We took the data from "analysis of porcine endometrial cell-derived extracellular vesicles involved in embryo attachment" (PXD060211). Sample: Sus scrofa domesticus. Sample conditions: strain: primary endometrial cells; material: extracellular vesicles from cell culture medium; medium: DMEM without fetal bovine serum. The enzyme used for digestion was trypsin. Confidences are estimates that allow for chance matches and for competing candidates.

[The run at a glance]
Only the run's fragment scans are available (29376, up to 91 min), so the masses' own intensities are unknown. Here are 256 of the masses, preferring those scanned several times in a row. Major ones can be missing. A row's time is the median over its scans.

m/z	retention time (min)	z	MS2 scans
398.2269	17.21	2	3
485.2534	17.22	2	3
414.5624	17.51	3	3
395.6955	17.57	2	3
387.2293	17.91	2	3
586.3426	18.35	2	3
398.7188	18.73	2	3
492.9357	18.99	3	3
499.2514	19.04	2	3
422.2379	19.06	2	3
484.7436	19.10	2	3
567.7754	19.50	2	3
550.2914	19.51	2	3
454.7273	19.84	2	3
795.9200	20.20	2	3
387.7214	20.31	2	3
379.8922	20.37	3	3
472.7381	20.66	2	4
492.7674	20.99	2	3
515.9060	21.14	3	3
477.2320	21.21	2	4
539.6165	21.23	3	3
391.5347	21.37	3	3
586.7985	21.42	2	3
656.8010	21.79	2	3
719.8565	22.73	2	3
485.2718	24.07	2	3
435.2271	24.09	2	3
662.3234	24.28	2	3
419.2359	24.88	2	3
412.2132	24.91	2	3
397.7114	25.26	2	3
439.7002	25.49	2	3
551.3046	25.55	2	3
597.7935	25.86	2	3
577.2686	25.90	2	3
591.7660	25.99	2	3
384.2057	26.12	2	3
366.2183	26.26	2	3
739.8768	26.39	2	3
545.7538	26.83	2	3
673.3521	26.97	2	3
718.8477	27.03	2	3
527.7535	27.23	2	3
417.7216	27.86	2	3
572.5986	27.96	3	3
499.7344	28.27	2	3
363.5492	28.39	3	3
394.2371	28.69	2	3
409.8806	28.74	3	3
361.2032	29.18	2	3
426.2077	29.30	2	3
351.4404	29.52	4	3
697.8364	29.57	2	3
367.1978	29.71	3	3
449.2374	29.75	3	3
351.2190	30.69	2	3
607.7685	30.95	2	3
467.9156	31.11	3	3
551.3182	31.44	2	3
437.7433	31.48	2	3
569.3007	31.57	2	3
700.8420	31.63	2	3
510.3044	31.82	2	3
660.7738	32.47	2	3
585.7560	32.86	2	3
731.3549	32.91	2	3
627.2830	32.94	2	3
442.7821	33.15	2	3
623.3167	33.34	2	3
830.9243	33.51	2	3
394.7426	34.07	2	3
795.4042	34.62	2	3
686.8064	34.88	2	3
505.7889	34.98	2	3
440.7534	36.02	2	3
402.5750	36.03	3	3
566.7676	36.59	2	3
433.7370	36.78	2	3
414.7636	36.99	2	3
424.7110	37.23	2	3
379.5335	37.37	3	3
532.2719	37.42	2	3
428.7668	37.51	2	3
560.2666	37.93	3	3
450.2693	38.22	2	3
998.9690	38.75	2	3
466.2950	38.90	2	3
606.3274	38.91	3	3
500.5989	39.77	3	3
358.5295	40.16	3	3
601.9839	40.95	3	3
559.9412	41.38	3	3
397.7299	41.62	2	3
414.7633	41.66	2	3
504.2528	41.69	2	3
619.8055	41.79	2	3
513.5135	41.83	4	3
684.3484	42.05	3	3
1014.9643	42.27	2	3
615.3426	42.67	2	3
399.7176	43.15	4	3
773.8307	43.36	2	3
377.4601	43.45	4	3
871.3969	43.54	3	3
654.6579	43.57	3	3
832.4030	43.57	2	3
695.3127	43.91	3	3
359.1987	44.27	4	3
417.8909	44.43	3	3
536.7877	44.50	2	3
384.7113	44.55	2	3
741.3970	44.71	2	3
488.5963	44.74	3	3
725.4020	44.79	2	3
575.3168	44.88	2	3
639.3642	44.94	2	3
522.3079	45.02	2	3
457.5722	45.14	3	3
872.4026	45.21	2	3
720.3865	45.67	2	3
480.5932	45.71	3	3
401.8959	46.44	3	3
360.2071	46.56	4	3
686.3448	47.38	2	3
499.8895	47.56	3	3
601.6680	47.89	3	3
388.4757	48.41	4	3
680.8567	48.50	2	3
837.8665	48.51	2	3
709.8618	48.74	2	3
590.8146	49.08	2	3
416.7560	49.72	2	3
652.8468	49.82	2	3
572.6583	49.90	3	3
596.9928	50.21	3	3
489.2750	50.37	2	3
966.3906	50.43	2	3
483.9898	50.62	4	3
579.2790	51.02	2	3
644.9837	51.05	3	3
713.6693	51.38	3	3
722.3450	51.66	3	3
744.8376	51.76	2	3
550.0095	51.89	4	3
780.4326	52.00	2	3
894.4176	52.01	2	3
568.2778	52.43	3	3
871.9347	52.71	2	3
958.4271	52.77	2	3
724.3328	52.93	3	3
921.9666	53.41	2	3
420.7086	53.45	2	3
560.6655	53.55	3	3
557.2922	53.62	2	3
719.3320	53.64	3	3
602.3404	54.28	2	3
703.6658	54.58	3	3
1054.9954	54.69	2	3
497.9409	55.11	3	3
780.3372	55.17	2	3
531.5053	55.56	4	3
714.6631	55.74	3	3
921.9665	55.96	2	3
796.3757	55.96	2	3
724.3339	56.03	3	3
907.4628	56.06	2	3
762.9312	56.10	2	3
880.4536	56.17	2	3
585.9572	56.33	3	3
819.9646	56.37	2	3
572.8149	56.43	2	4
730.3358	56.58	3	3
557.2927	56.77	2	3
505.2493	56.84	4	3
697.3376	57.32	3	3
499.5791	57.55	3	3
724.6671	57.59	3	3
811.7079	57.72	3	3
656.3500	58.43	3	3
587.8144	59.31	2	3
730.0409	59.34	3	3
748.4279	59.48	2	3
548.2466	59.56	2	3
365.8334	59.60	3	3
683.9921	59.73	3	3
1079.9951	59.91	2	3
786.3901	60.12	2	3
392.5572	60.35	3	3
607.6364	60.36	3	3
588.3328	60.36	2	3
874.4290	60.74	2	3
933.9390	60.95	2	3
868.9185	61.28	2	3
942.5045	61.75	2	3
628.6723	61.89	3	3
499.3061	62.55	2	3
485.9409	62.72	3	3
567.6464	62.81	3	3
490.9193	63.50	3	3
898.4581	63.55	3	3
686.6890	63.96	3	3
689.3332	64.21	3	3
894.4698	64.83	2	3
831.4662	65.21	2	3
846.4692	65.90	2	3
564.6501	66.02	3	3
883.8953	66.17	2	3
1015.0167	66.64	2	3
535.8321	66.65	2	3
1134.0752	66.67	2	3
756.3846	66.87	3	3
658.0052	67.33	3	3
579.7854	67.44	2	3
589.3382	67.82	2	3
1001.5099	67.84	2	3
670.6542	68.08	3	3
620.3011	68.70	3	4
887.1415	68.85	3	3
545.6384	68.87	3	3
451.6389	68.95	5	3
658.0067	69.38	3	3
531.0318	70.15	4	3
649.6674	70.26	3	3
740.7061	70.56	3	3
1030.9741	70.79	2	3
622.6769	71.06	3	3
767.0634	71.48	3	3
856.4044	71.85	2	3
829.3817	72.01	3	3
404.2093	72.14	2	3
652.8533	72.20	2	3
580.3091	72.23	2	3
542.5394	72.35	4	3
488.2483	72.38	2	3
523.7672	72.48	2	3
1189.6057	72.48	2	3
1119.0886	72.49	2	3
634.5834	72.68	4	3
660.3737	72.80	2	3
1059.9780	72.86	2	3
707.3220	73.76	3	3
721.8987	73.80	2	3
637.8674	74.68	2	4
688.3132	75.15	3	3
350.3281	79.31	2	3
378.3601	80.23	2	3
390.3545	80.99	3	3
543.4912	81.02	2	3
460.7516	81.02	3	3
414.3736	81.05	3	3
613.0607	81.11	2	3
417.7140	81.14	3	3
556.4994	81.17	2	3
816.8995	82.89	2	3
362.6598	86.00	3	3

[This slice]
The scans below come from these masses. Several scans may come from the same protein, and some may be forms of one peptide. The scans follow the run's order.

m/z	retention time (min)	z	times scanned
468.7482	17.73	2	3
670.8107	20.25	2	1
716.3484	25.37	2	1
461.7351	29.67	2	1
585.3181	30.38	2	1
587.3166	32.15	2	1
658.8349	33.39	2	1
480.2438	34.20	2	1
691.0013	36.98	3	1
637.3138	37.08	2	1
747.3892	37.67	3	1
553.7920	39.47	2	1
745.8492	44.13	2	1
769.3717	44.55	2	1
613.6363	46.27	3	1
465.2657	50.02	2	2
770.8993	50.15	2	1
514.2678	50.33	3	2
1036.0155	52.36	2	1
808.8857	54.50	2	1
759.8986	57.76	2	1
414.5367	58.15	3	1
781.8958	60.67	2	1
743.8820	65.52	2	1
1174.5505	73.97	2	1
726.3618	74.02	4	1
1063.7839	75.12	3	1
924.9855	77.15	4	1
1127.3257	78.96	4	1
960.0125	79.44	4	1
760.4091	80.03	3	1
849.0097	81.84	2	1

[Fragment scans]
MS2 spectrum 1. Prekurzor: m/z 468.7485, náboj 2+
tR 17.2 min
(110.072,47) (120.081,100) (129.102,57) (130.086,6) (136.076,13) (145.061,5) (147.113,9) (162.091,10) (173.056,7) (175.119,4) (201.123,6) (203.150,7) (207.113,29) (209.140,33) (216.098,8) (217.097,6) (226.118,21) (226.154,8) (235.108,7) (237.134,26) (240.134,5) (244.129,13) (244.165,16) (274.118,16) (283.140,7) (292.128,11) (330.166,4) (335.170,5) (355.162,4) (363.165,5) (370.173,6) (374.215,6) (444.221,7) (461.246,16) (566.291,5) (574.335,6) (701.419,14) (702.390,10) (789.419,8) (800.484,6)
Peaks accounted for: [(175.119, "y_1"), (461.246, "y_4"), (574.335, "y_5"), (702.390, "y_7"), (789.419, "y_8"), (235.108, "b_2"), (292.128, "b_3"), (363.165, "b_4"), (444.221, "y_4-NH3"), (217.097, "b_2-H2O"), (274.118, "b_3-H2O"), (207.113, "a_2"), (335.170, "a_4"), (216.098, "int(SGA)"), (120.081, "Imm-F")]
Putative peptide: FSGAITQGR
Estimated confidence: moderate, 75%
Also possible: anything else, very weak, 25%

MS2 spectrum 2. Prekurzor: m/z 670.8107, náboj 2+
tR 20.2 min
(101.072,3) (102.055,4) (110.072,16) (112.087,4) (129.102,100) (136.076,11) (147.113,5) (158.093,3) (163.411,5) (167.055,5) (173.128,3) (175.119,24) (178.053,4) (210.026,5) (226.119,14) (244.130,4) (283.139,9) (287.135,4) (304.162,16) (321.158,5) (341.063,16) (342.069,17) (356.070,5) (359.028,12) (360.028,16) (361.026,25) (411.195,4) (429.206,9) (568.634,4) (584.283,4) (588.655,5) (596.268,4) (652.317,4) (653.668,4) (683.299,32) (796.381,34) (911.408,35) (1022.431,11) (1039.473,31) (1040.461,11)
Peaks accounted for: [(175.119, "y_1"), (304.162, "y_2"), (596.268, "y_4"), (683.299, "y_5"), (796.381, "y_6"), (911.408, "y_7"), (1039.473, "y_8"), (584.283, "y_9 2+"), (429.206, "b_4"), (158.093, "y_1-NH3"), (287.135, "y_2-NH3"), (1022.431, "y_8-NH3"), (283.139, "b_3-H2O"), (411.195, "b_4-H2O"), (244.130, "int(DK)"), (101.072, "Imm-Q"), (102.055, "Imm-E"), (112.087, "Imm-R-NH3"), (136.076, "Imm-Y")]
Putative peptide: GDKQDISYEER as its M+1 isotope
Estimated confidence: very strong, 99%

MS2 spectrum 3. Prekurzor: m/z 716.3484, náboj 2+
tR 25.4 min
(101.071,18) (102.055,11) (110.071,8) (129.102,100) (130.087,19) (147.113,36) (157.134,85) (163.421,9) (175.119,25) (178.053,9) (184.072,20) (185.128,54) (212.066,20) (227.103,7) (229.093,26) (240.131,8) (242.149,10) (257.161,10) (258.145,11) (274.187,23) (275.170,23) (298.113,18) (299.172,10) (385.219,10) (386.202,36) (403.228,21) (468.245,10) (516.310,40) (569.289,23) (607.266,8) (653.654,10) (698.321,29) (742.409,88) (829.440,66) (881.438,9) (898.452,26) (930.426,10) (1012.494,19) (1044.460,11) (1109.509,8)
Peaks accounted for: [(147.113, "y_1"), (275.170, "y_2"), (403.228, "y_3"), (516.310, "y_4"), (742.409, "y_6"), (829.440, "y_7"), (185.128, "b_2"), (299.172, "b_3"), (129.102, "y_1-H2O"), (130.087, "y_1-NH3"), (257.161, "y_2-H2O"), (258.145, "y_2-NH3"), (385.219, "y_3-H2O"), (386.202, "y_3-NH3"), (157.134, "a_2"), (227.103, "int(PE)"), (242.149, "int(LQ)"), (468.245, "int(PELQ)"), (101.071, "Imm-Q"), (102.055, "Imm-E")]
Putative peptide: ALNEC[+71.0371]SPELQQK as its M+1 isotope
Estimated confidence: strong, 85%
Also possible: anything else, very weak, 15%

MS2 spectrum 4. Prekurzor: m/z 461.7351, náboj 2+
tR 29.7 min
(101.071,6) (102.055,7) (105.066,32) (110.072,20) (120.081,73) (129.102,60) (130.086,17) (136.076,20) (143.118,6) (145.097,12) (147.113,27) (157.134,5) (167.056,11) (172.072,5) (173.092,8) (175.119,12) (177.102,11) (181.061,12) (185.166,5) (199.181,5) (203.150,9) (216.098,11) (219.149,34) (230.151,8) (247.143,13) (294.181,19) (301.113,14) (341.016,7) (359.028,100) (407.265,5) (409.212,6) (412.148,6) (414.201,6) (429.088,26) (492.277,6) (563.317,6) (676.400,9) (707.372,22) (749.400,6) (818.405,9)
Peaks accounted for: [(147.113, "y_1"), (294.181, "y_2"), (407.265, "y_3"), (707.372, "y_6"), (216.098, "b_2"), (129.102, "y_1-H2O"), (130.086, "y_1-NH3"), (818.405, "y_7-NH3"), (409.212, "y_7-H2O 2+"), (301.113, "int(GNE)"), (414.201, "int(GNEL)"), (101.071, "Imm-Q"), (102.055, "Imm-E"), (120.081, "Imm-F")]
Putative peptide: SQGNELFK
Estimated confidence: strong, 95%

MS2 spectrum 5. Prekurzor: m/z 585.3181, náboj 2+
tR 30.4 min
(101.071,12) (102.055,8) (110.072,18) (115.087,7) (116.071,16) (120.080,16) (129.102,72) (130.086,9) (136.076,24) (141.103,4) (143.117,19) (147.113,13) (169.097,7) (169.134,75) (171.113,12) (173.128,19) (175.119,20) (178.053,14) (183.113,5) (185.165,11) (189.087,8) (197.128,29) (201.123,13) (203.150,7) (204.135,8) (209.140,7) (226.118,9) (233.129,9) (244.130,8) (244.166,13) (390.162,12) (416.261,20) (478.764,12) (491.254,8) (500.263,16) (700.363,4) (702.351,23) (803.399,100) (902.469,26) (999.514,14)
Peaks accounted for: [(175.119, "y_1"), (416.261, "y_4"), (702.351, "y_7"), (803.399, "y_8"), (902.469, "y_9"), (999.514, "y_10"), (500.263, "y_10 2+"), (171.113, "b_2"), (491.254, "y_10-H2O 2+"), (143.117, "a_2")]
Putative peptide: VAPVTGNDAGIR
Estimated confidence: very strong, 99%

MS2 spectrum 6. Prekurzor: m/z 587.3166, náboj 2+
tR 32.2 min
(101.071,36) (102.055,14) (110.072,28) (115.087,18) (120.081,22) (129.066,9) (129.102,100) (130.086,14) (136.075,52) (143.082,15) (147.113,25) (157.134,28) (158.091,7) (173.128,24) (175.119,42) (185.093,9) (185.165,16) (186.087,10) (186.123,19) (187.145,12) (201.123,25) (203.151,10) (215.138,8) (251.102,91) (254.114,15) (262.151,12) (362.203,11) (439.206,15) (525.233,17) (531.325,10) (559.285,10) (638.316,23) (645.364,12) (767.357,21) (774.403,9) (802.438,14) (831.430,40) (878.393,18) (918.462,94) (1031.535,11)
Peaks accounted for: [(175.119, "y_1"), (531.325, "y_5"), (645.364, "y_6"), (774.403, "y_7"), (831.430, "y_8"), (918.462, "y_9"), (1031.535, "y_10"), (143.082, "b_2"), (158.091, "y_1-NH3"), (115.087, "a_2"), (102.055, "Imm-E")]
Putative peptide: AAISGENSGLVR
Estimated confidence: very strong, 99%

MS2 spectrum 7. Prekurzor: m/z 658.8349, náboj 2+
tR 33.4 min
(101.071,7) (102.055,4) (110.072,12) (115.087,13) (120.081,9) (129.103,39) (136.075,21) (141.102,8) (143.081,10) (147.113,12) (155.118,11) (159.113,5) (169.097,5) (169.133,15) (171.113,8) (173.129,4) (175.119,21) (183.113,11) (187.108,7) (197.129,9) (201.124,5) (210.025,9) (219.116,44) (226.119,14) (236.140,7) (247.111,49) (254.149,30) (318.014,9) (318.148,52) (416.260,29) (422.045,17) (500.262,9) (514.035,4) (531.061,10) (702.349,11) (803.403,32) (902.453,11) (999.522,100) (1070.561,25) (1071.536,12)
Compared with scan 5, this peptide measures about 147.03 Da heavier. Recurring here: that scan's y_1, y_4, y_7, y_8, y_9, y_10 and y_10 2+. Shifted by that mass: that scan's b_2 to 318.148 (b_3 here).
Peaks accounted for: [(175.119, "y_1"), (416.260, "y_4"), (702.349, "y_7"), (803.403, "y_8"), (902.453, "y_9"), (999.522, "y_10"), (500.262, "y_10 2+"), (1070.561, "y_11"), (247.111, "b_2"), (318.148, "b_3"), (183.113, "b_2-CH4SO"), (254.149, "b_3-CH4SO"), (219.116, "a_2"), (141.102, "int(AP-CO)"), (169.097, "int(AP)"), (169.133, "int(PV-CO)"), (171.113, "int(VA)"), (173.129, "int(VT-CO)"), (197.129, "int(PV)"), (201.124, "int(VT)")]
Putative peptide: M[+15.9949]VAPVTGNDAGIR
Estimated confidence: very strong, 99%

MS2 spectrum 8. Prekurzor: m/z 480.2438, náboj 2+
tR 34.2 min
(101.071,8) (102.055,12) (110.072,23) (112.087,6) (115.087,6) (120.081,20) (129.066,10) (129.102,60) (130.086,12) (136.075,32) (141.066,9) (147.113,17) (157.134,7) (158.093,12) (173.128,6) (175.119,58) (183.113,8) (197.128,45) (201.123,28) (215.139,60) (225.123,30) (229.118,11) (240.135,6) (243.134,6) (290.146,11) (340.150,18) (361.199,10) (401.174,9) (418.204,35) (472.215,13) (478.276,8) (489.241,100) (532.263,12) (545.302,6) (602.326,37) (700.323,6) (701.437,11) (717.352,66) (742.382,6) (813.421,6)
Peaks accounted for: [(175.119, "y_1"), (290.146, "y_2"), (418.204, "y_3"), (489.241, "y_4"), (602.326, "y_5"), (717.352, "y_6"), (243.134, "b_2"), (158.093, "y_1-NH3"), (401.174, "y_3-NH3"), (472.215, "y_4-NH3"), (700.323, "y_6-NH3"), (225.123, "b_2-H2O"), (340.150, "b_3-H2O"), (102.055, "a_1"), (215.139, "a_2"), (201.123, "int(LD-CO)"), (229.118, "int(LD)"), (101.071, "Imm-Q"), (112.087, "Imm-R-NH3")]
Putative peptide: ELDLAQDR
Estimated confidence: very strong, 99%

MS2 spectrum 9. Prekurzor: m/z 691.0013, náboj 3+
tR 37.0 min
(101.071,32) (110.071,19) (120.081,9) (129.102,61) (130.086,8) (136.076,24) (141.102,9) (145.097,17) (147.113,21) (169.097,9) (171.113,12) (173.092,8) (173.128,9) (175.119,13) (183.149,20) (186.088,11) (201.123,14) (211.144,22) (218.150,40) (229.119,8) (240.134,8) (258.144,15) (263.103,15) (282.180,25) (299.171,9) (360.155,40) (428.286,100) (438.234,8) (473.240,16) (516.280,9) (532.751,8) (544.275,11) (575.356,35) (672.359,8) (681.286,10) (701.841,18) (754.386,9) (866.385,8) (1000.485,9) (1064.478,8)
Peaks accounted for: [(147.113, "y_1"), (438.234, "y_3"), (1064.478, "y_8"), (532.751, "y_8 2+"), (701.841, "y_11 2+"), (171.113, "b_2"), (299.171, "b_3"), (129.102, "y_1-H2O"), (130.086, "y_1-NH3"), (258.144, "y_2-NH3"), (1000.485, "y_8-CH4SO"), (282.180, "int(APL)"), (101.071, "Imm-Q"), (110.071, "Imm-H"), (136.076, "Imm-Y")]
Putative peptide: LGQSDPAPLQHQM[+15.9949]DVYQK
Estimated confidence: strong, 90%

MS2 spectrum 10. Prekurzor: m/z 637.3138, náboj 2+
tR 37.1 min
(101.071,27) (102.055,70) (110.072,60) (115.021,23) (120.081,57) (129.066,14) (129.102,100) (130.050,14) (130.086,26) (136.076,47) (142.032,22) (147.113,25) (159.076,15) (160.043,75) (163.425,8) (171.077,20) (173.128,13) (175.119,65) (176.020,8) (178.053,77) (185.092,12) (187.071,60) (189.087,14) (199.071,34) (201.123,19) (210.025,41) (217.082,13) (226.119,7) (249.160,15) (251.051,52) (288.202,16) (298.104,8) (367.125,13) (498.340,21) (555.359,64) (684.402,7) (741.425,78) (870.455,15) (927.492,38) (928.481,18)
Peaks accounted for: [(175.119, "y_1"), (288.202, "y_2"), (498.340, "y_4"), (555.359, "y_5"), (684.402, "y_6"), (741.425, "y_7"), (927.492, "y_9"), (217.082, "b_2"), (199.071, "b_2-H2O"), (102.055, "a_1"), (189.087, "a_2")]
Putative peptide: ESEGEGEGPLLR as its M+1 isotope
Estimated confidence: strong, 90%

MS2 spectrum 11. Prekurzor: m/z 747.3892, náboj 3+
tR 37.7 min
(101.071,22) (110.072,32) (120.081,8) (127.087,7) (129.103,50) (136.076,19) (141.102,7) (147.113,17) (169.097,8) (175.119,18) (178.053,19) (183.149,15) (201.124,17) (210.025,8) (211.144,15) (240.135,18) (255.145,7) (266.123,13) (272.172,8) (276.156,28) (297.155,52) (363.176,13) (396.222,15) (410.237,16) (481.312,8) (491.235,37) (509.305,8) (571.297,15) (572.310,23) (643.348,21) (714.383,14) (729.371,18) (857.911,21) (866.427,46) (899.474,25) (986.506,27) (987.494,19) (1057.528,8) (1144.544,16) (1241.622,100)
Peaks accounted for: [(175.119, "y_1"), (272.172, "y_2"), (572.310, "y_6"), (643.348, "y_7"), (714.383, "y_8"), (899.474, "y_11"), (986.506, "y_12"), (1057.528, "y_13"), (1241.622, "y_15"), (866.427, "y_20 2+"), (211.144, "b_2"), (410.237, "b_4"), (509.305, "b_5"), (255.145, "y_2-NH3"), (857.911, "y_20-NH3 2+"), (183.149, "a_2"), (481.312, "a_5"), (141.102, "int(PA-CO)"), (169.097, "int(PA)"), (240.135, "int(AAP)"), (266.123, "int(HQ)"), (297.155, "int(PAQ)"), (363.176, "int(HQP)"), (396.222, "int(PAQV)"), (491.235, "int(PGAHQ)"), (101.071, "Imm-Q"), (110.072, "Imm-H")]
Putative peptide: LPAQVPGAHQPSASGGAAAASAAPR
Estimated confidence: very strong, 99%

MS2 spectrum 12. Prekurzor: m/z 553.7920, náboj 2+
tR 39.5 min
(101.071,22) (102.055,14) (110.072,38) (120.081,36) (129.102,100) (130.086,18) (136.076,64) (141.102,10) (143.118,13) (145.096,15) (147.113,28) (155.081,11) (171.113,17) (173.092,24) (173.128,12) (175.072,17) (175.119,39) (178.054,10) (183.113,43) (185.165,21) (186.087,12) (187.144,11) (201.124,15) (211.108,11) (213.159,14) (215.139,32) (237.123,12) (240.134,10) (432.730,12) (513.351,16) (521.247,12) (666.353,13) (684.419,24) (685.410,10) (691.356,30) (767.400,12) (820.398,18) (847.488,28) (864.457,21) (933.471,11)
Peaks accounted for: [(175.119, "y_1"), (521.247, "y_4"), (691.356, "y_6"), (820.398, "y_7"), (173.092, "b_2"), (155.081, "b_2-H2O"), (145.096, "a_2"), (102.055, "Imm-E")]
Putative peptide: TALEGIATC[+71.0371]R as its M+1 isotope
Estimated confidence: strong, 85%
Also possible: anything else, very weak, 15%

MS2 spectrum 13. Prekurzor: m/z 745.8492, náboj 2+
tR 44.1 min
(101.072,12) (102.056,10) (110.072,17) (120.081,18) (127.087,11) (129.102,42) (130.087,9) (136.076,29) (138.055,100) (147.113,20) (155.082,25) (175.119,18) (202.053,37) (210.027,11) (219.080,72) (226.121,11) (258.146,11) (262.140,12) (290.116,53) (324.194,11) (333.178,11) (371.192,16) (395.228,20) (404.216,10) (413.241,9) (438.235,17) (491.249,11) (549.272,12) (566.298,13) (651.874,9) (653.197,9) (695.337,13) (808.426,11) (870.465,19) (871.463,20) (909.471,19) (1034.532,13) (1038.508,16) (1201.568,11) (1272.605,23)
Peaks accounted for: [(147.113, "y_1"), (438.235, "y_3"), (566.298, "y_4"), (695.337, "y_5"), (808.426, "y_6"), (909.471, "y_7"), (1038.508, "y_8"), (1201.568, "y_9"), (1272.605, "y_10"), (219.080, "b_2"), (290.116, "b_3"), (129.102, "y_1-H2O"), (130.087, "y_1-NH3"), (258.146, "y_2-NH3"), (549.272, "y_4-NH3"), (155.082, "b_2-CH4SO"), (226.121, "b_3-CH4SO"), (371.192, "int(LEQ)"), (101.072, "Imm-Q"), (102.056, "Imm-E"), (136.076, "Imm-Y")]
Putative peptide: AM[+15.9949]AYETLEQYQK
Estimated confidence: very strong, 99%

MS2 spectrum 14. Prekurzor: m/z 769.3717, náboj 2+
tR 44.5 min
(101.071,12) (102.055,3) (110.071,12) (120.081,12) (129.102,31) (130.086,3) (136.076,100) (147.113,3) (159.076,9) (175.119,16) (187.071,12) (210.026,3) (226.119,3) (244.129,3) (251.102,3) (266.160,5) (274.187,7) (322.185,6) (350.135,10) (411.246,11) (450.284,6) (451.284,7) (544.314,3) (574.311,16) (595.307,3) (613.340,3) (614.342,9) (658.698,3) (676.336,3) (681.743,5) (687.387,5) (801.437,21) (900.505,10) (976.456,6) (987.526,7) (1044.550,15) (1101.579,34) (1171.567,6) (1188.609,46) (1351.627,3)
Peaks accounted for: [(175.119, "y_1"), (274.187, "y_2"), (411.246, "y_3"), (574.311, "y_4"), (687.387, "y_5"), (801.437, "y_6"), (900.505, "y_7"), (987.526, "y_8"), (1044.550, "y_9"), (1101.579, "y_10"), (1188.609, "y_11"), (676.336, "y_12 2+"), (187.071, "b_2"), (350.135, "b_3"), (159.076, "a_2"), (226.119, "int(GSV-H2O)"), (244.129, "int(GSV)"), (251.102, "int(YS)"), (110.071, "Imm-H"), (136.076, "Imm-Y")]
Putative peptide: DAYSGGSVNLYHVR
Estimated confidence: very strong, 99%

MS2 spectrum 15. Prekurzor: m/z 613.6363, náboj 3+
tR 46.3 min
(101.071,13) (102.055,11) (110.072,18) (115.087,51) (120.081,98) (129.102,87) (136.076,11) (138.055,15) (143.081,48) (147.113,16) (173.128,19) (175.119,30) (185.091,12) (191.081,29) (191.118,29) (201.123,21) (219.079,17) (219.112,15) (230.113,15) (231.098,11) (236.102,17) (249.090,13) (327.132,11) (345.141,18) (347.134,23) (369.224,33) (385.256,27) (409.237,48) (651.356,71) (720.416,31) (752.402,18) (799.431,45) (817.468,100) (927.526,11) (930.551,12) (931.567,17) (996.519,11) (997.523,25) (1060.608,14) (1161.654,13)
Peaks accounted for: [(175.119, "y_1"), (799.431, "y_7"), (927.526, "y_8"), (219.112, "b_2"), (191.118, "a_2"), (102.055, "Imm-E"), (120.081, "Imm-F")]
Putative peptide: FATVEM[+15.9949]TDKPVDEALR as its M+1 isotope
Estimated confidence: moderate, 65%
Also possible: anything else, very weak, 35%

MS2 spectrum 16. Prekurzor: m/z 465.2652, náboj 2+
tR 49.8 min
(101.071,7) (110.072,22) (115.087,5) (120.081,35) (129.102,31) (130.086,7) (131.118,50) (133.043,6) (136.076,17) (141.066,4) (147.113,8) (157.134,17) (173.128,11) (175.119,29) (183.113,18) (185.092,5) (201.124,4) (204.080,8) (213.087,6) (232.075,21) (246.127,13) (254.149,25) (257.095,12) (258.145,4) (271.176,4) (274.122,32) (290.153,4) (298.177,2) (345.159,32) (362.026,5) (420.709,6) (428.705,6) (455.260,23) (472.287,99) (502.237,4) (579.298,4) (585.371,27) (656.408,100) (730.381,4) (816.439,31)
Peaks accounted for: [(175.119, "y_1"), (472.287, "y_4"), (585.371, "y_5"), (656.408, "y_6"), (274.122, "b_2"), (345.159, "b_3"), (455.260, "y_4-NH3"), (246.127, "a_2"), (185.092, "int(PS)"), (298.177, "int(IPS)")]
Putative peptide: VC[+71.0371]AIIPSR
Estimated confidence: strong, 90%

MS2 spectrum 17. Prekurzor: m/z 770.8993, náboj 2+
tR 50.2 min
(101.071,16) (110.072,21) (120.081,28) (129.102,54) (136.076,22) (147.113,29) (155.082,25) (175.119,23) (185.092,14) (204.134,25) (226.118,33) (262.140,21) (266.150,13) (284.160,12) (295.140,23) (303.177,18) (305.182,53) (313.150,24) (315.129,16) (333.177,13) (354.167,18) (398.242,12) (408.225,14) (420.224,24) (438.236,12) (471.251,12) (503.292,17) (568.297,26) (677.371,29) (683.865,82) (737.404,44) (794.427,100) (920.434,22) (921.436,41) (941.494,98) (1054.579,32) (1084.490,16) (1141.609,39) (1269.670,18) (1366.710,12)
Peaks accounted for: [(175.119, "y_1"), (303.177, "y_3"), (503.292, "y_5"), (737.404, "y_7"), (794.427, "y_8"), (941.494, "y_9"), (471.251, "y_9 2+"), (1054.579, "y_10"), (1141.609, "y_11"), (1269.670, "y_13"), (1366.710, "y_14"), (683.865, "y_14 2+"), (155.082, "int(PG)"), (185.092, "int(SP)"), (226.118, "int(PGA)"), (313.150, "int(SPGA)"), (110.072, "Imm-H"), (120.081, "Imm-F")]
Putative peptide: SSPGASLFGPHSIAGR
Estimated confidence: very strong, 99%

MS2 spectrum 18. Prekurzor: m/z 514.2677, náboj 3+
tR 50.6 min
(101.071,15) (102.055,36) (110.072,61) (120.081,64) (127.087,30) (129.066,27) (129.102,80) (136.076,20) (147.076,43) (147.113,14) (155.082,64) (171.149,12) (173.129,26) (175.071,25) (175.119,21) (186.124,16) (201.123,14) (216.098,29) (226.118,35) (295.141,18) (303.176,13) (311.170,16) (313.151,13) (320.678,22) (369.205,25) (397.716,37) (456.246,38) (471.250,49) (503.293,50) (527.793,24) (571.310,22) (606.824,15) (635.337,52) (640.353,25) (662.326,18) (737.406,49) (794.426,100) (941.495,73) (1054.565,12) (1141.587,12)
The same neutral mass as scan 17, at another charge and at about the same time. The peaks in common include scan 17's y_1, y_3, y_5, y_7, y_8, y_9, y_9 2+ and y_10.
Peaks accounted for: [(175.119, "y_1"), (303.176, "y_3"), (503.293, "y_5"), (640.353, "y_6"), (320.678, "y_6 2+"), (737.406, "y_7"), (369.205, "y_7 2+"), (794.426, "y_8"), (397.716, "y_8 2+"), (941.495, "y_9"), (471.250, "y_9 2+"), (1054.565, "y_10"), (527.793, "y_10 2+"), (571.310, "y_11 2+"), (606.824, "y_12 2+"), (635.337, "y_13 2+"), (456.246, "y_14 3+"), (175.071, "b_2"), (147.076, "a_2"), (101.071, "int(GA-CO)"), (127.087, "int(PG-CO)"), (129.066, "int(GA)"), (155.082, "int(PG)"), (173.129, "int(SL-CO)"), (201.123, "int(SL)"), (216.098, "int(GAS)"), (226.118, "int(PGA)"), (313.151, "int(SPGA)"), (110.072, "Imm-H"), (120.081, "Imm-F")]
Putative peptide: SSPGASLFGPHSIAGR
Estimated confidence: very strong, 99%

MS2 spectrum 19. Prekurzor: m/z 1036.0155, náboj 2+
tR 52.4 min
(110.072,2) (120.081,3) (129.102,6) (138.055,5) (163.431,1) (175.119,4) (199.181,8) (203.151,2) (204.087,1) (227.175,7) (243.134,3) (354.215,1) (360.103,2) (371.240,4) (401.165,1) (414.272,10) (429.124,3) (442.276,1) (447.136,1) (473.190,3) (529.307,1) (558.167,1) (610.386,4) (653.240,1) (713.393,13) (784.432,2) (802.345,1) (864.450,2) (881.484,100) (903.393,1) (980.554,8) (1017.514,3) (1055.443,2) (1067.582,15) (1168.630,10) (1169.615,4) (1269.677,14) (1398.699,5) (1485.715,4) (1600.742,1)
Peaks accounted for: [(175.119, "y_1"), (371.240, "y_3"), (442.276, "y_4"), (529.307, "y_5"), (713.393, "y_7"), (784.432, "y_8"), (881.484, "y_9"), (980.554, "y_10"), (1067.582, "y_11"), (1168.630, "y_12"), (1269.677, "y_13"), (227.175, "b_2"), (802.345, "b_7"), (903.393, "b_8"), (354.215, "y_3-NH3"), (864.450, "y_9-NH3"), (199.181, "a_2"), (243.134, "int(LE)"), (360.103, "int(EDD)"), (447.136, "int(EDDS)"), (473.190, "int(LEDD)")]
Putative peptide: LLEDDSETTSVPAPSSAPVR
Estimated confidence: very strong, 99%

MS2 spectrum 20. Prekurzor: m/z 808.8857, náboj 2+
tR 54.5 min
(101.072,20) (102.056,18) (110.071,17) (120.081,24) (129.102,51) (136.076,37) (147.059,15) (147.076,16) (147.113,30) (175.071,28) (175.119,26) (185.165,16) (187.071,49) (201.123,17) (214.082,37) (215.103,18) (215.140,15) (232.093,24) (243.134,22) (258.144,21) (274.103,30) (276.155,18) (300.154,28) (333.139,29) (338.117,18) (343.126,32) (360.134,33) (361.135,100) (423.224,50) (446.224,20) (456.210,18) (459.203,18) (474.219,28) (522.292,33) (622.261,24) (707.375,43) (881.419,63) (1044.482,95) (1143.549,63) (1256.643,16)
Peaks accounted for: [(147.113, "y_1"), (276.155, "y_2"), (423.224, "y_3"), (522.292, "y_4"), (707.375, "y_6"), (881.419, "y_7"), (1044.482, "y_8"), (1143.549, "y_9"), (1256.643, "y_10"), (175.071, "b_2"), (232.093, "b_3"), (361.135, "b_4"), (474.219, "b_5"), (129.102, "y_1-H2O"), (258.144, "y_2-H2O"), (214.082, "b_3-H2O"), (343.126, "b_4-H2O"), (456.210, "b_5-H2O"), (147.076, "a_2"), (333.139, "a_4"), (446.224, "a_5"), (187.071, "int(GE)"), (215.140, "int(EI-CO)"), (243.134, "int(EI)"), (274.103, "int(SGE)"), (300.154, "int(GEI)"), (338.117, "int(YC[+71.0371])"), (360.134, "int(C[+71.0371]GQ)"), (459.203, "int(C[+71.0371]GQV)"), (101.072, "Imm-Q"), (102.056, "Imm-E"), (120.081, "Imm-F"), (136.076, "Imm-Y")]
Putative peptide: SSGEIVYC[+71.0371]GQVFEK
Estimated confidence: strong, 90%

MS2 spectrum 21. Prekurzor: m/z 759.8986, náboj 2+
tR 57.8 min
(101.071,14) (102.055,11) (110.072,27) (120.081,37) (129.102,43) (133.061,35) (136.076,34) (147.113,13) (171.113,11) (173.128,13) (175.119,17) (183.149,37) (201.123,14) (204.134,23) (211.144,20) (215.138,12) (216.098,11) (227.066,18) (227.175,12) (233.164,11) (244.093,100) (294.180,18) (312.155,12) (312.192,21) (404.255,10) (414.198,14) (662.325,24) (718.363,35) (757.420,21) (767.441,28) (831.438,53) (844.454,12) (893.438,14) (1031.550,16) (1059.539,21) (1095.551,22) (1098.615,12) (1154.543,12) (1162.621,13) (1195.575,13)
Peaks accounted for: [(147.113, "y_1"), (204.134, "y_2"), (404.255, "y_4"), (893.438, "y_8"), (1162.621, "y_11"), (244.093, "b_2"), (414.198, "b_4"), (129.102, "y_1-H2O"), (1098.615, "y_11-CH4SO"), (227.066, "b_2-NH3"), (216.098, "a_2"), (101.071, "Imm-Q"), (102.055, "Imm-E")]
Putative peptide: DQIGLVENM[+15.9949]VTVGK
Estimated confidence: very strong, 99%

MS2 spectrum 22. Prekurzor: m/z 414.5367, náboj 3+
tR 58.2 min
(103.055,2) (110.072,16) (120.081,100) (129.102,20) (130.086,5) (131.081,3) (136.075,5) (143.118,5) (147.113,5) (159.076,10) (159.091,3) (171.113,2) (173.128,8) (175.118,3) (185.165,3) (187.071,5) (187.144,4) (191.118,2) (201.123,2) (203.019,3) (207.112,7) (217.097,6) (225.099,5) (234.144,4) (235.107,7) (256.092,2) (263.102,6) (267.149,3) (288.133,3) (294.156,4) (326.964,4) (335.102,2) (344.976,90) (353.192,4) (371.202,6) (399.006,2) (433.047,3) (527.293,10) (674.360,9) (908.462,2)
Peaks accounted for: [(147.113, "y_1"), (234.144, "y_2"), (371.202, "y_3"), (527.293, "y_5"), (674.360, "y_6"), (908.462, "y_8"), (263.102, "b_2"), (129.102, "y_1-H2O"), (130.086, "y_1-NH3"), (353.192, "y_3-H2O"), (235.107, "a_2"), (131.081, "int(AS-CO)"), (159.076, "int(AS)"), (187.071, "int(DA)"), (225.099, "int(HS)"), (294.156, "int(GVH)"), (110.072, "Imm-H"), (120.081, "Imm-F")]
Putative peptide: FDASFFGVHSK
Estimated confidence: very strong, 99%

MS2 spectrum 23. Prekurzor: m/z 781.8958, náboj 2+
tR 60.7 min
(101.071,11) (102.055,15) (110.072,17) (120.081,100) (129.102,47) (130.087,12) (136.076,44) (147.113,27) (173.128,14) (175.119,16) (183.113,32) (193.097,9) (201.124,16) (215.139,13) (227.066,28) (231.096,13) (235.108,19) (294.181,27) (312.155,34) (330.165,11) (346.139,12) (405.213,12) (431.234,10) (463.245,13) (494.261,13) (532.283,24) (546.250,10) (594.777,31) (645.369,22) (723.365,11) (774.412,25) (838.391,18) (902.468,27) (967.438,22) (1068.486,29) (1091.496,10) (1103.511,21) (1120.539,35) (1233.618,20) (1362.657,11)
Peaks accounted for: [(175.119, "y_1"), (431.234, "y_3"), (532.283, "y_4"), (645.369, "y_5"), (774.412, "y_6"), (902.468, "y_7"), (1120.539, "y_8"), (1233.618, "y_9"), (1362.657, "y_10"), (201.124, "b_2"), (330.165, "b_3"), (1103.511, "y_8-NH3"), (183.113, "b_2-H2O"), (312.155, "b_3-H2O"), (173.128, "a_2"), (101.071, "Imm-Q"), (102.055, "Imm-E")]
Putative peptide: VTEIW[+31.9898]QELTQQR
Estimated confidence: strong, 90%

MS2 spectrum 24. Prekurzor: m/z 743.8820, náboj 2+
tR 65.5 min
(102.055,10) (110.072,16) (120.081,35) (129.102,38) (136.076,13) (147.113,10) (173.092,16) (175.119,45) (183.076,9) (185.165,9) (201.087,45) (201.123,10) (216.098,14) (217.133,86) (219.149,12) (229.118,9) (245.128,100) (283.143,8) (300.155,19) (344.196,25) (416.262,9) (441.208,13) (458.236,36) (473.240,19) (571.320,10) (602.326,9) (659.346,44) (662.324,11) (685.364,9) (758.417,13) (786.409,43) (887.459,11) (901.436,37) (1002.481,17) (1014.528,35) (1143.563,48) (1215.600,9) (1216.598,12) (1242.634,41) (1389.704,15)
Peaks accounted for: [(175.119, "y_1"), (458.236, "y_4"), (571.320, "y_5"), (685.364, "y_6"), (786.409, "y_7"), (901.436, "y_8"), (1014.528, "y_9"), (1143.563, "y_10"), (1242.634, "y_11"), (1389.704, "y_12"), (245.128, "b_2"), (344.196, "b_3"), (473.240, "b_4"), (441.208, "y_4-NH3"), (217.133, "a_2"), (201.123, "int(VE-CO)"), (216.098, "int(TN)"), (229.118, "int(VE)"), (102.055, "Imm-E"), (120.081, "Imm-F")]
Putative peptide: PFVELDTNLPADR
Estimated confidence: very strong, 99%

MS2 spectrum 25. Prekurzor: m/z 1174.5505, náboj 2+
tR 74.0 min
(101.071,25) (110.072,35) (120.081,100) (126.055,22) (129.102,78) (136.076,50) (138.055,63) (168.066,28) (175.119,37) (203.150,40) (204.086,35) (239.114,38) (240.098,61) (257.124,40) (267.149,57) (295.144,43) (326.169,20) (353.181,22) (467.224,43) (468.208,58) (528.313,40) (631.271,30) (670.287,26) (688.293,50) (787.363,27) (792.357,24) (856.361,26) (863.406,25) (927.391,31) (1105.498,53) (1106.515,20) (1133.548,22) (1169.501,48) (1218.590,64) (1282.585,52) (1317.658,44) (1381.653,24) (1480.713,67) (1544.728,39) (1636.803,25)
Peaks accounted for: [(175.119, "y_1"), (856.361, "y_7"), (927.391, "y_8"), (1169.501, "y_10"), (1282.585, "y_11"), (1381.653, "y_12"), (1544.728, "y_13"), (257.124, "b_2"), (863.406, "y_8-CH4SO"), (1105.498, "y_10-CH4SO"), (1218.590, "y_11-CH4SO"), (1317.658, "y_12-CH4SO"), (1480.713, "y_13-CH4SO"), (1636.803, "y_15-CH4SO"), (239.114, "b_2-H2O"), (240.098, "b_2-NH3"), (353.181, "b_3-NH3"), (467.224, "b_4-H2O"), (468.208, "b_4-NH3"), (631.271, "b_5-NH3"), (688.293, "b_6-NH3"), (787.363, "b_7-NH3"), (101.071, "a_1"), (120.081, "Imm-F"), (136.076, "Imm-Y")]
Putative peptide: QQLDYGVYVINQAGESM[+15.9949]FNR
Estimated confidence: strong, 90%

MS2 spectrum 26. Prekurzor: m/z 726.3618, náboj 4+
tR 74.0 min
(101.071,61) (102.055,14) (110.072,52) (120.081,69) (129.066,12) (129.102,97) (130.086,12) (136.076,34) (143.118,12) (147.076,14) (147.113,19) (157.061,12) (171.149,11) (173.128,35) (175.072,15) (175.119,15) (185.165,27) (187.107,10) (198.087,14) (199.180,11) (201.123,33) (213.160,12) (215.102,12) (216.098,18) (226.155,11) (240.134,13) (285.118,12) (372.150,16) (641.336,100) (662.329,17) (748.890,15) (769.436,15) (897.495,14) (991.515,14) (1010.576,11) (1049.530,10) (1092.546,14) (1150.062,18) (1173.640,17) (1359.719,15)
Peaks accounted for: [(175.119, "y_1"), (641.336, "y_6"), (769.436, "y_7"), (897.495, "y_8"), (1010.576, "y_9"), (1173.640, "y_10"), (1359.719, "y_11"), (748.890, "y_12 2+"), (991.515, "y_17 2+"), (1092.546, "y_19 2+"), (1150.062, "y_20 2+"), (175.072, "b_2"), (157.061, "b_2-H2O"), (285.118, "b_3-H2O"), (372.150, "b_4-H2O"), (147.076, "a_2"), (173.128, "int(SL-CO)"), (185.165, "int(LV-CO)"), (187.107, "int(VD-CO)"), (198.087, "int(SQ-H2O)"), (201.123, "int(SL)"), (213.160, "int(LV)"), (215.102, "int(VD)"), (216.098, "int(SQ)"), (226.155, "int(KP)"), (101.071, "Imm-Q"), (110.072, "Imm-H"), (136.076, "Imm-Y")]
Putative peptide: SSQSLVDSDGDSLLHWYLQKPGQSPR as its M+2 isotope
Estimated confidence: strong, 90%

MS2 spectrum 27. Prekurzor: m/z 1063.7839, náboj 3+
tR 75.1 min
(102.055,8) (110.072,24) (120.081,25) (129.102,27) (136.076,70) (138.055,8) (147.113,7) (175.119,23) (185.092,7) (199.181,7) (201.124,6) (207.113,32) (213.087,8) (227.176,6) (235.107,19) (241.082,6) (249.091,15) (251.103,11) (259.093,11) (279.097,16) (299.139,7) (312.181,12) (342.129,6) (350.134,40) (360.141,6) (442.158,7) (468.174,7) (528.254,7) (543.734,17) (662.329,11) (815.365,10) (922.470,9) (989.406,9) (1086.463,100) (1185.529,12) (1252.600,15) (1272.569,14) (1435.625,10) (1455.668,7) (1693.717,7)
Peaks accounted for: [(175.119, "y_1"), (312.181, "y_2"), (528.254, "y_4"), (815.365, "y_7"), (989.406, "y_8"), (1086.463, "y_9"), (543.734, "y_9 2+"), (1185.529, "y_10"), (1272.569, "y_11"), (1435.625, "y_12"), (1693.717, "y_14"), (235.107, "b_2"), (350.134, "b_3"), (207.113, "a_2"), (241.082, "int(EE-H2O)"), (251.103, "int(YS)"), (259.093, "int(EE)"), (279.097, "int(YD)"), (342.129, "int(ETE-H2O)"), (360.141, "int(ETE)"), (442.158, "int(YDY)"), (102.055, "Imm-E"), (110.072, "Imm-H"), (120.081, "Imm-F"), (136.076, "Imm-Y")]
Putative peptide: AYDYYETEEFAIEEYSVPC[+71.0371]SAESEHR as its M+1 isotope
Estimated confidence: strong, 90%

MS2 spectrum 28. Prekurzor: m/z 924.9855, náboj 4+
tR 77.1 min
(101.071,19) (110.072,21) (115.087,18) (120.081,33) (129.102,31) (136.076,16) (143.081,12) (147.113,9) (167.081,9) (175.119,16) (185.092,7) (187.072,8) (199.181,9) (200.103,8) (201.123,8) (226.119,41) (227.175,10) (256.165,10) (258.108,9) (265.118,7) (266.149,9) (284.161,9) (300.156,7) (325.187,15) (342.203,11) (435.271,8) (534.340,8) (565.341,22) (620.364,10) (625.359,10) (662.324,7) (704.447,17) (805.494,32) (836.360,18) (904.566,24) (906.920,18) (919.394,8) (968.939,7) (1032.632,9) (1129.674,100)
Peaks accounted for: [(175.119, "y_1"), (435.271, "y_3"), (534.340, "y_4"), (704.447, "y_6"), (805.494, "y_7"), (904.566, "y_8"), (1129.674, "y_10"), (565.341, "y_10 2+"), (143.081, "b_2"), (200.103, "b_3"), (836.360, "b_17 2+"), (620.364, "y_11-H2O 2+"), (919.394, "b_19-H2O 2+"), (968.939, "b_20-H2O 2+"), (115.087, "a_2"), (167.081, "int(PS-H2O)"), (185.092, "int(PS)"), (187.072, "int(DA)"), (199.181, "int(LL-CO)"), (201.123, "int(VT)"), (226.119, "int(QP)"), (227.175, "int(LL)"), (256.165, "int(AAL)"), (258.108, "int(QE)"), (266.149, "int(PSV-H2O)"), (284.161, "int(PSV)"), (300.156, "int(LDA)"), (325.187, "int(PQV)"), (342.203, "int(LLD)"), (625.359, "int(PSVLLD)"), (101.071, "Imm-Q"), (110.072, "Imm-H"), (120.081, "Imm-F")]
Putative peptide: AAGGGQEAALHATC[+71.0371]SM[+15.9949]QPSVLLDAAQPQVTGLVLFR as its M+2 isotope
Estimated confidence: moderate, 80%
Also possible: anything else, very weak, 20%

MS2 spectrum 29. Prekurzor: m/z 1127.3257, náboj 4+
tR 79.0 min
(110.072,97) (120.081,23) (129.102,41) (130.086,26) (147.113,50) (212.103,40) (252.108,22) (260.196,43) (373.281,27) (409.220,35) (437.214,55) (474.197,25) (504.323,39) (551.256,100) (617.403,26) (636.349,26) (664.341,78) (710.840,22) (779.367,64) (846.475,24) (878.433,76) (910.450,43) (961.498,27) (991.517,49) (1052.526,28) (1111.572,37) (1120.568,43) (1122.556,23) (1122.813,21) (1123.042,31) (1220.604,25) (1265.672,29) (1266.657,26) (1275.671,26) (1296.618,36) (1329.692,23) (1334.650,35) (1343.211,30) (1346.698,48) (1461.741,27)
Peaks accounted for: [(147.113, "y_1"), (260.196, "y_2"), (373.281, "y_3"), (504.323, "y_4"), (617.403, "y_5"), (846.475, "y_7"), (961.498, "y_8"), (1346.698, "y_12"), (437.214, "b_4"), (551.256, "b_5"), (664.341, "b_6"), (779.367, "b_7"), (878.433, "b_8"), (991.517, "b_9"), (1120.568, "b_10"), (710.840, "b_13 2+"), (129.102, "y_1-H2O"), (130.086, "y_1-NH3"), (409.220, "a_4"), (636.349, "a_6"), (1122.813, "parent-H2O 4+"), (252.108, "int(HN)"), (110.072, "Imm-H"), (120.081, "Imm-F")]
Putative peptide: LGEHNIDVLEGNEQFINAAKIITHQNFNGNTLDNDIMLIK
Estimated confidence: weak, 40%
Also possible: anything else, weak, 60%

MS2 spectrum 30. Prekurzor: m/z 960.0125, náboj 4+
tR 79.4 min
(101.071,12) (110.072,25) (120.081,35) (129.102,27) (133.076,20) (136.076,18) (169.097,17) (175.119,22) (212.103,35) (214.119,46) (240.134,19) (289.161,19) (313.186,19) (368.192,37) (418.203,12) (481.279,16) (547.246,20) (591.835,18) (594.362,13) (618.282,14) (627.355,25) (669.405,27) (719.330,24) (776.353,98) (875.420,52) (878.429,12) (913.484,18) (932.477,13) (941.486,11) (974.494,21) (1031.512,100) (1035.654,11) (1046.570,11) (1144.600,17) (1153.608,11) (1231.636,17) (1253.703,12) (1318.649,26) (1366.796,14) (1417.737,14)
Peaks accounted for: [(175.119, "y_1"), (289.161, "y_2"), (418.203, "y_3"), (547.246, "y_4"), (618.282, "y_5"), (719.330, "y_6"), (776.353, "y_7"), (875.420, "y_8"), (974.494, "y_9"), (1031.512, "y_10"), (1144.600, "y_11"), (1231.636, "y_12"), (1318.649, "y_13"), (1417.737, "y_14"), (214.119, "b_2"), (313.186, "b_3"), (669.405, "b_6"), (591.835, "b_11 2+"), (1253.703, "b_12"), (627.355, "b_12 2+"), (1366.796, "b_13"), (913.484, "b_18 2+"), (1153.608, "b_23 2+"), (169.097, "int(PA)"), (240.134, "int(PAA)"), (368.192, "int(PAAQ)"), (481.279, "int(PAAQL)"), (594.362, "int(PAAQLL)"), (101.071, "Imm-Q")]
Putative peptide: VNVTVRPGLVM[+15.9949]ALN[+0.9840]GSAEPAAQLLVSSIGVVGTAEENR as its M+1 isotope
Estimated confidence: strong, 85%
Also possible: anything else, very weak, 15%

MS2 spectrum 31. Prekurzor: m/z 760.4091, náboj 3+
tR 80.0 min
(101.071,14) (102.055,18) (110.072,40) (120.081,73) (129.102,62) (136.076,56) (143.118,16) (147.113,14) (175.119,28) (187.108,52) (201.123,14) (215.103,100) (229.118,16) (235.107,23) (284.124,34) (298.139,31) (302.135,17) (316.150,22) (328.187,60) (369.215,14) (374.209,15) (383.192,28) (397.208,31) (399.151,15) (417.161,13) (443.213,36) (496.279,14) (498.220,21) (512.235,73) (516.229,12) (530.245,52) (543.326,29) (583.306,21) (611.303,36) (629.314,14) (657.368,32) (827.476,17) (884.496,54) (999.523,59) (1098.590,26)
Peaks accounted for: [(175.119, "y_1"), (543.326, "y_5"), (657.368, "y_6"), (827.476, "y_8"), (884.496, "y_9"), (999.523, "y_10"), (1098.590, "y_11"), (374.209, "b_3"), (328.187, "int(IVD)"), (369.215, "int(PASL)"), (102.055, "Imm-E"), (136.076, "Imm-Y")]
Putative peptide: M[+15.9949]LLEVTYEAIVDGGINPASLR as its M+2 isotope
Estimated confidence: strong, 90%

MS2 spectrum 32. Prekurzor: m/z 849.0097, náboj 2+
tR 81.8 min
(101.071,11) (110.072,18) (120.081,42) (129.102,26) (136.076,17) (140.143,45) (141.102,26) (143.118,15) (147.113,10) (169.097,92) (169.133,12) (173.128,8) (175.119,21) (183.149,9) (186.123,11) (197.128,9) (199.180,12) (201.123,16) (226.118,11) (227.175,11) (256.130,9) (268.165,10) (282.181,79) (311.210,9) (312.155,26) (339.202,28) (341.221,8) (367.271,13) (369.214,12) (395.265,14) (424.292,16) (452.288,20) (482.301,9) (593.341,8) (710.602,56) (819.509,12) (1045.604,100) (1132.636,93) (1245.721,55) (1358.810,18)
Peaks accounted for: [(175.119, "y_1"), (593.341, "y_5"), (819.509, "y_7"), (1045.604, "y_9"), (1132.636, "y_10"), (1245.721, "y_11"), (1358.810, "y_12"), (268.165, "b_3"), (339.202, "b_4"), (452.288, "b_5"), (143.118, "a_2"), (311.210, "a_4"), (424.292, "a_5"), (282.181, "int(IPA)"), (395.265, "int(IPAL)"), (482.301, "int(PALLS)"), (136.076, "Imm-Y")]
Putative peptide: GIPALLSPELLYALAR
Estimated confidence: strong, 90%

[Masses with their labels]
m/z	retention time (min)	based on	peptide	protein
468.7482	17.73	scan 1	FSGAITQGR (uncertain)	-
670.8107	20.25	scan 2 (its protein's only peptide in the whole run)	GDKQDISYEER as its M+1 isotope	HEBP1 (rests on one peptide)
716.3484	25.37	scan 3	ALNEC[+71.0371]SPELQQK as its M+1 isotope	a variant or close relative of Carbonyl reductase (NADPH) (A0A481BPQ4)
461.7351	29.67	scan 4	SQGNELFK	SPAG1
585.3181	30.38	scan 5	VAPVTGNDAGIR	SDCBP
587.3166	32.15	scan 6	AAISGENSGLVR	ITIH1
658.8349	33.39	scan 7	M[+15.9949]VAPVTGNDAGIR	SDCBP
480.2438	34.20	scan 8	ELDLAQDR	DDT
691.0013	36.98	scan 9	LGQSDPAPLQHQM[+15.9949]DVYQK	TKT
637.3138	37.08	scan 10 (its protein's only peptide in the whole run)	ESEGEGEGPLLR as its M+1 isotope	V-type proton ATPase subunit C (A0A4X1UDP6) (rests on one peptide)
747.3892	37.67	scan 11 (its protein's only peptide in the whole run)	LPAQVPGAHQPSASGGAAAASAAPR	E3 ubiquitin-protein ligase ZNRF2 (A0A8D1K5J7) (rests on one peptide)
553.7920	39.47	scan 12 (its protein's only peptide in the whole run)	TALEGIATC[+71.0371]R as its M+1 isotope	HEBP1 (rests on one peptide)
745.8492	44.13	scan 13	AM[+15.9949]AYETLEQYQK	SPAG1
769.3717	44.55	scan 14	DAYSGGSVNLYHVR	PSMB5
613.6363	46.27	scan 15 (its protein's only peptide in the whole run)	FATVEM[+15.9949]TDKPVDEALR as its M+1 isotope (uncertain)	HEBP1, if the peptide is right (rests on one peptide)
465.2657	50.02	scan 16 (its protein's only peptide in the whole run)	VC[+71.0371]AIIPSR	F-BAR domain-containing protein (A0A8D1HAT4) (rests on one peptide)
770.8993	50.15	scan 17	SSPGASLFGPHSIAGR	SOD3
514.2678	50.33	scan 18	SSPGASLFGPHSIAGR	SOD3
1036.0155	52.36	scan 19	LLEDDSETTSVPAPSSAPVR	BAR/IMD domain-containing adapter protein 2-like 1 (A0A4X1TWK8)
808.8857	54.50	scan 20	SSGEIVYC[+71.0371]GQVFEK	RPL18A
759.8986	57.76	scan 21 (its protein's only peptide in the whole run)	DQIGLVENM[+15.9949]VTVGK	HINT3 (rests on one peptide)
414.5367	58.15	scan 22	FDASFFGVHSK	Fatty acid synthase (A0A4X1U8L3)
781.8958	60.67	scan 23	VTEIW[+31.9898]QELTQQR	SOD3
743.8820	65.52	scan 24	PFVELDTNLPADR	DDT
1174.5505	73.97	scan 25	QQLDYGVYVINQAGESM[+15.9949]FNR	Beta-1,4-galactosyltransferase (A0A8D0X4M0)
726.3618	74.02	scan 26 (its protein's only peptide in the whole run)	SSQSLVDSDGDSLLHWYLQKPGQSPR as its M+2 isotope	Ig-like domain-containing protein (A0A8D1XDH7) (rests on one peptide)
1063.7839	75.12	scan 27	AYDYYETEEFAIEEYSVPC[+71.0371]SAESEHR as its M+1 isotope	Pregnancy zone protein-like (A0A8D1L7Y9)
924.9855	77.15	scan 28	AAGGGQEAALHATC[+71.0371]SM[+15.9949]QPSVLLDAAQPQVTGLVLFR as its M+2 isotope (uncertain)	SOD3, if the peptide is right
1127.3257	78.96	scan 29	LGEHNIDVLEGNEQFINAAKIITHQNFNGNTLDNDIMLIK (only a guess)	-
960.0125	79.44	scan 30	VNVTVRPGLVM[+15.9949]ALN[+0.9840]GSAEPAAQLLVSSIGVVGTAEENR as its M+1 isotope	DDT
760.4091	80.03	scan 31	M[+15.9949]LLEVTYEAIVDGGINPASLR as its M+2 isotope	Fatty acid synthase (A0A4X1U8L3)
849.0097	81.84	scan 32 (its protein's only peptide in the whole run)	GIPALLSPELLYALAR	FUOM (rests on one peptide)

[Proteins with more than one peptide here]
- Scans 2 and 12: 2 peptides of Heme-binding protein 1 (HEBP1, Q5ISC6). These scans cover residues 24-34 and 153-162 of its 189 residues. Scan 15 may belong here too.
- Scans 4 and 13: 2 peptides of Sperm-associated antigen 1 (SPAG1, A0A4X1TWJ1). These scans cover residues 471-478 and 549-560 of its 948 residues.
- Scans 5 and 7: 2 peptides of Syndecan binding protein (SDCBP, A0A4X1SNY0). These scans cover residues 91-103 of its 297 residues.
- Scans 8, 24 and 30: 3 peptides of D-dopachrome decarboxylase (DDT, A0A8W4FG18). These scans cover residues 2-14, 38-75 and 88-95 of its 118 residues.
- Scans 17, 18 and 23: 2 peptides of Superoxide dismutase [Cu-Zn] (SOD3, A0A8D0QL78). These scans cover residues 101-112 and 224-239 of its 303 residues. Scan 28 may belong here too.
- Scans 22 and 31: 2 peptides of Fatty acid synthase (A0A4X1U8L3). These scans cover residues 60-70 and 81-101 of its 2540 residues.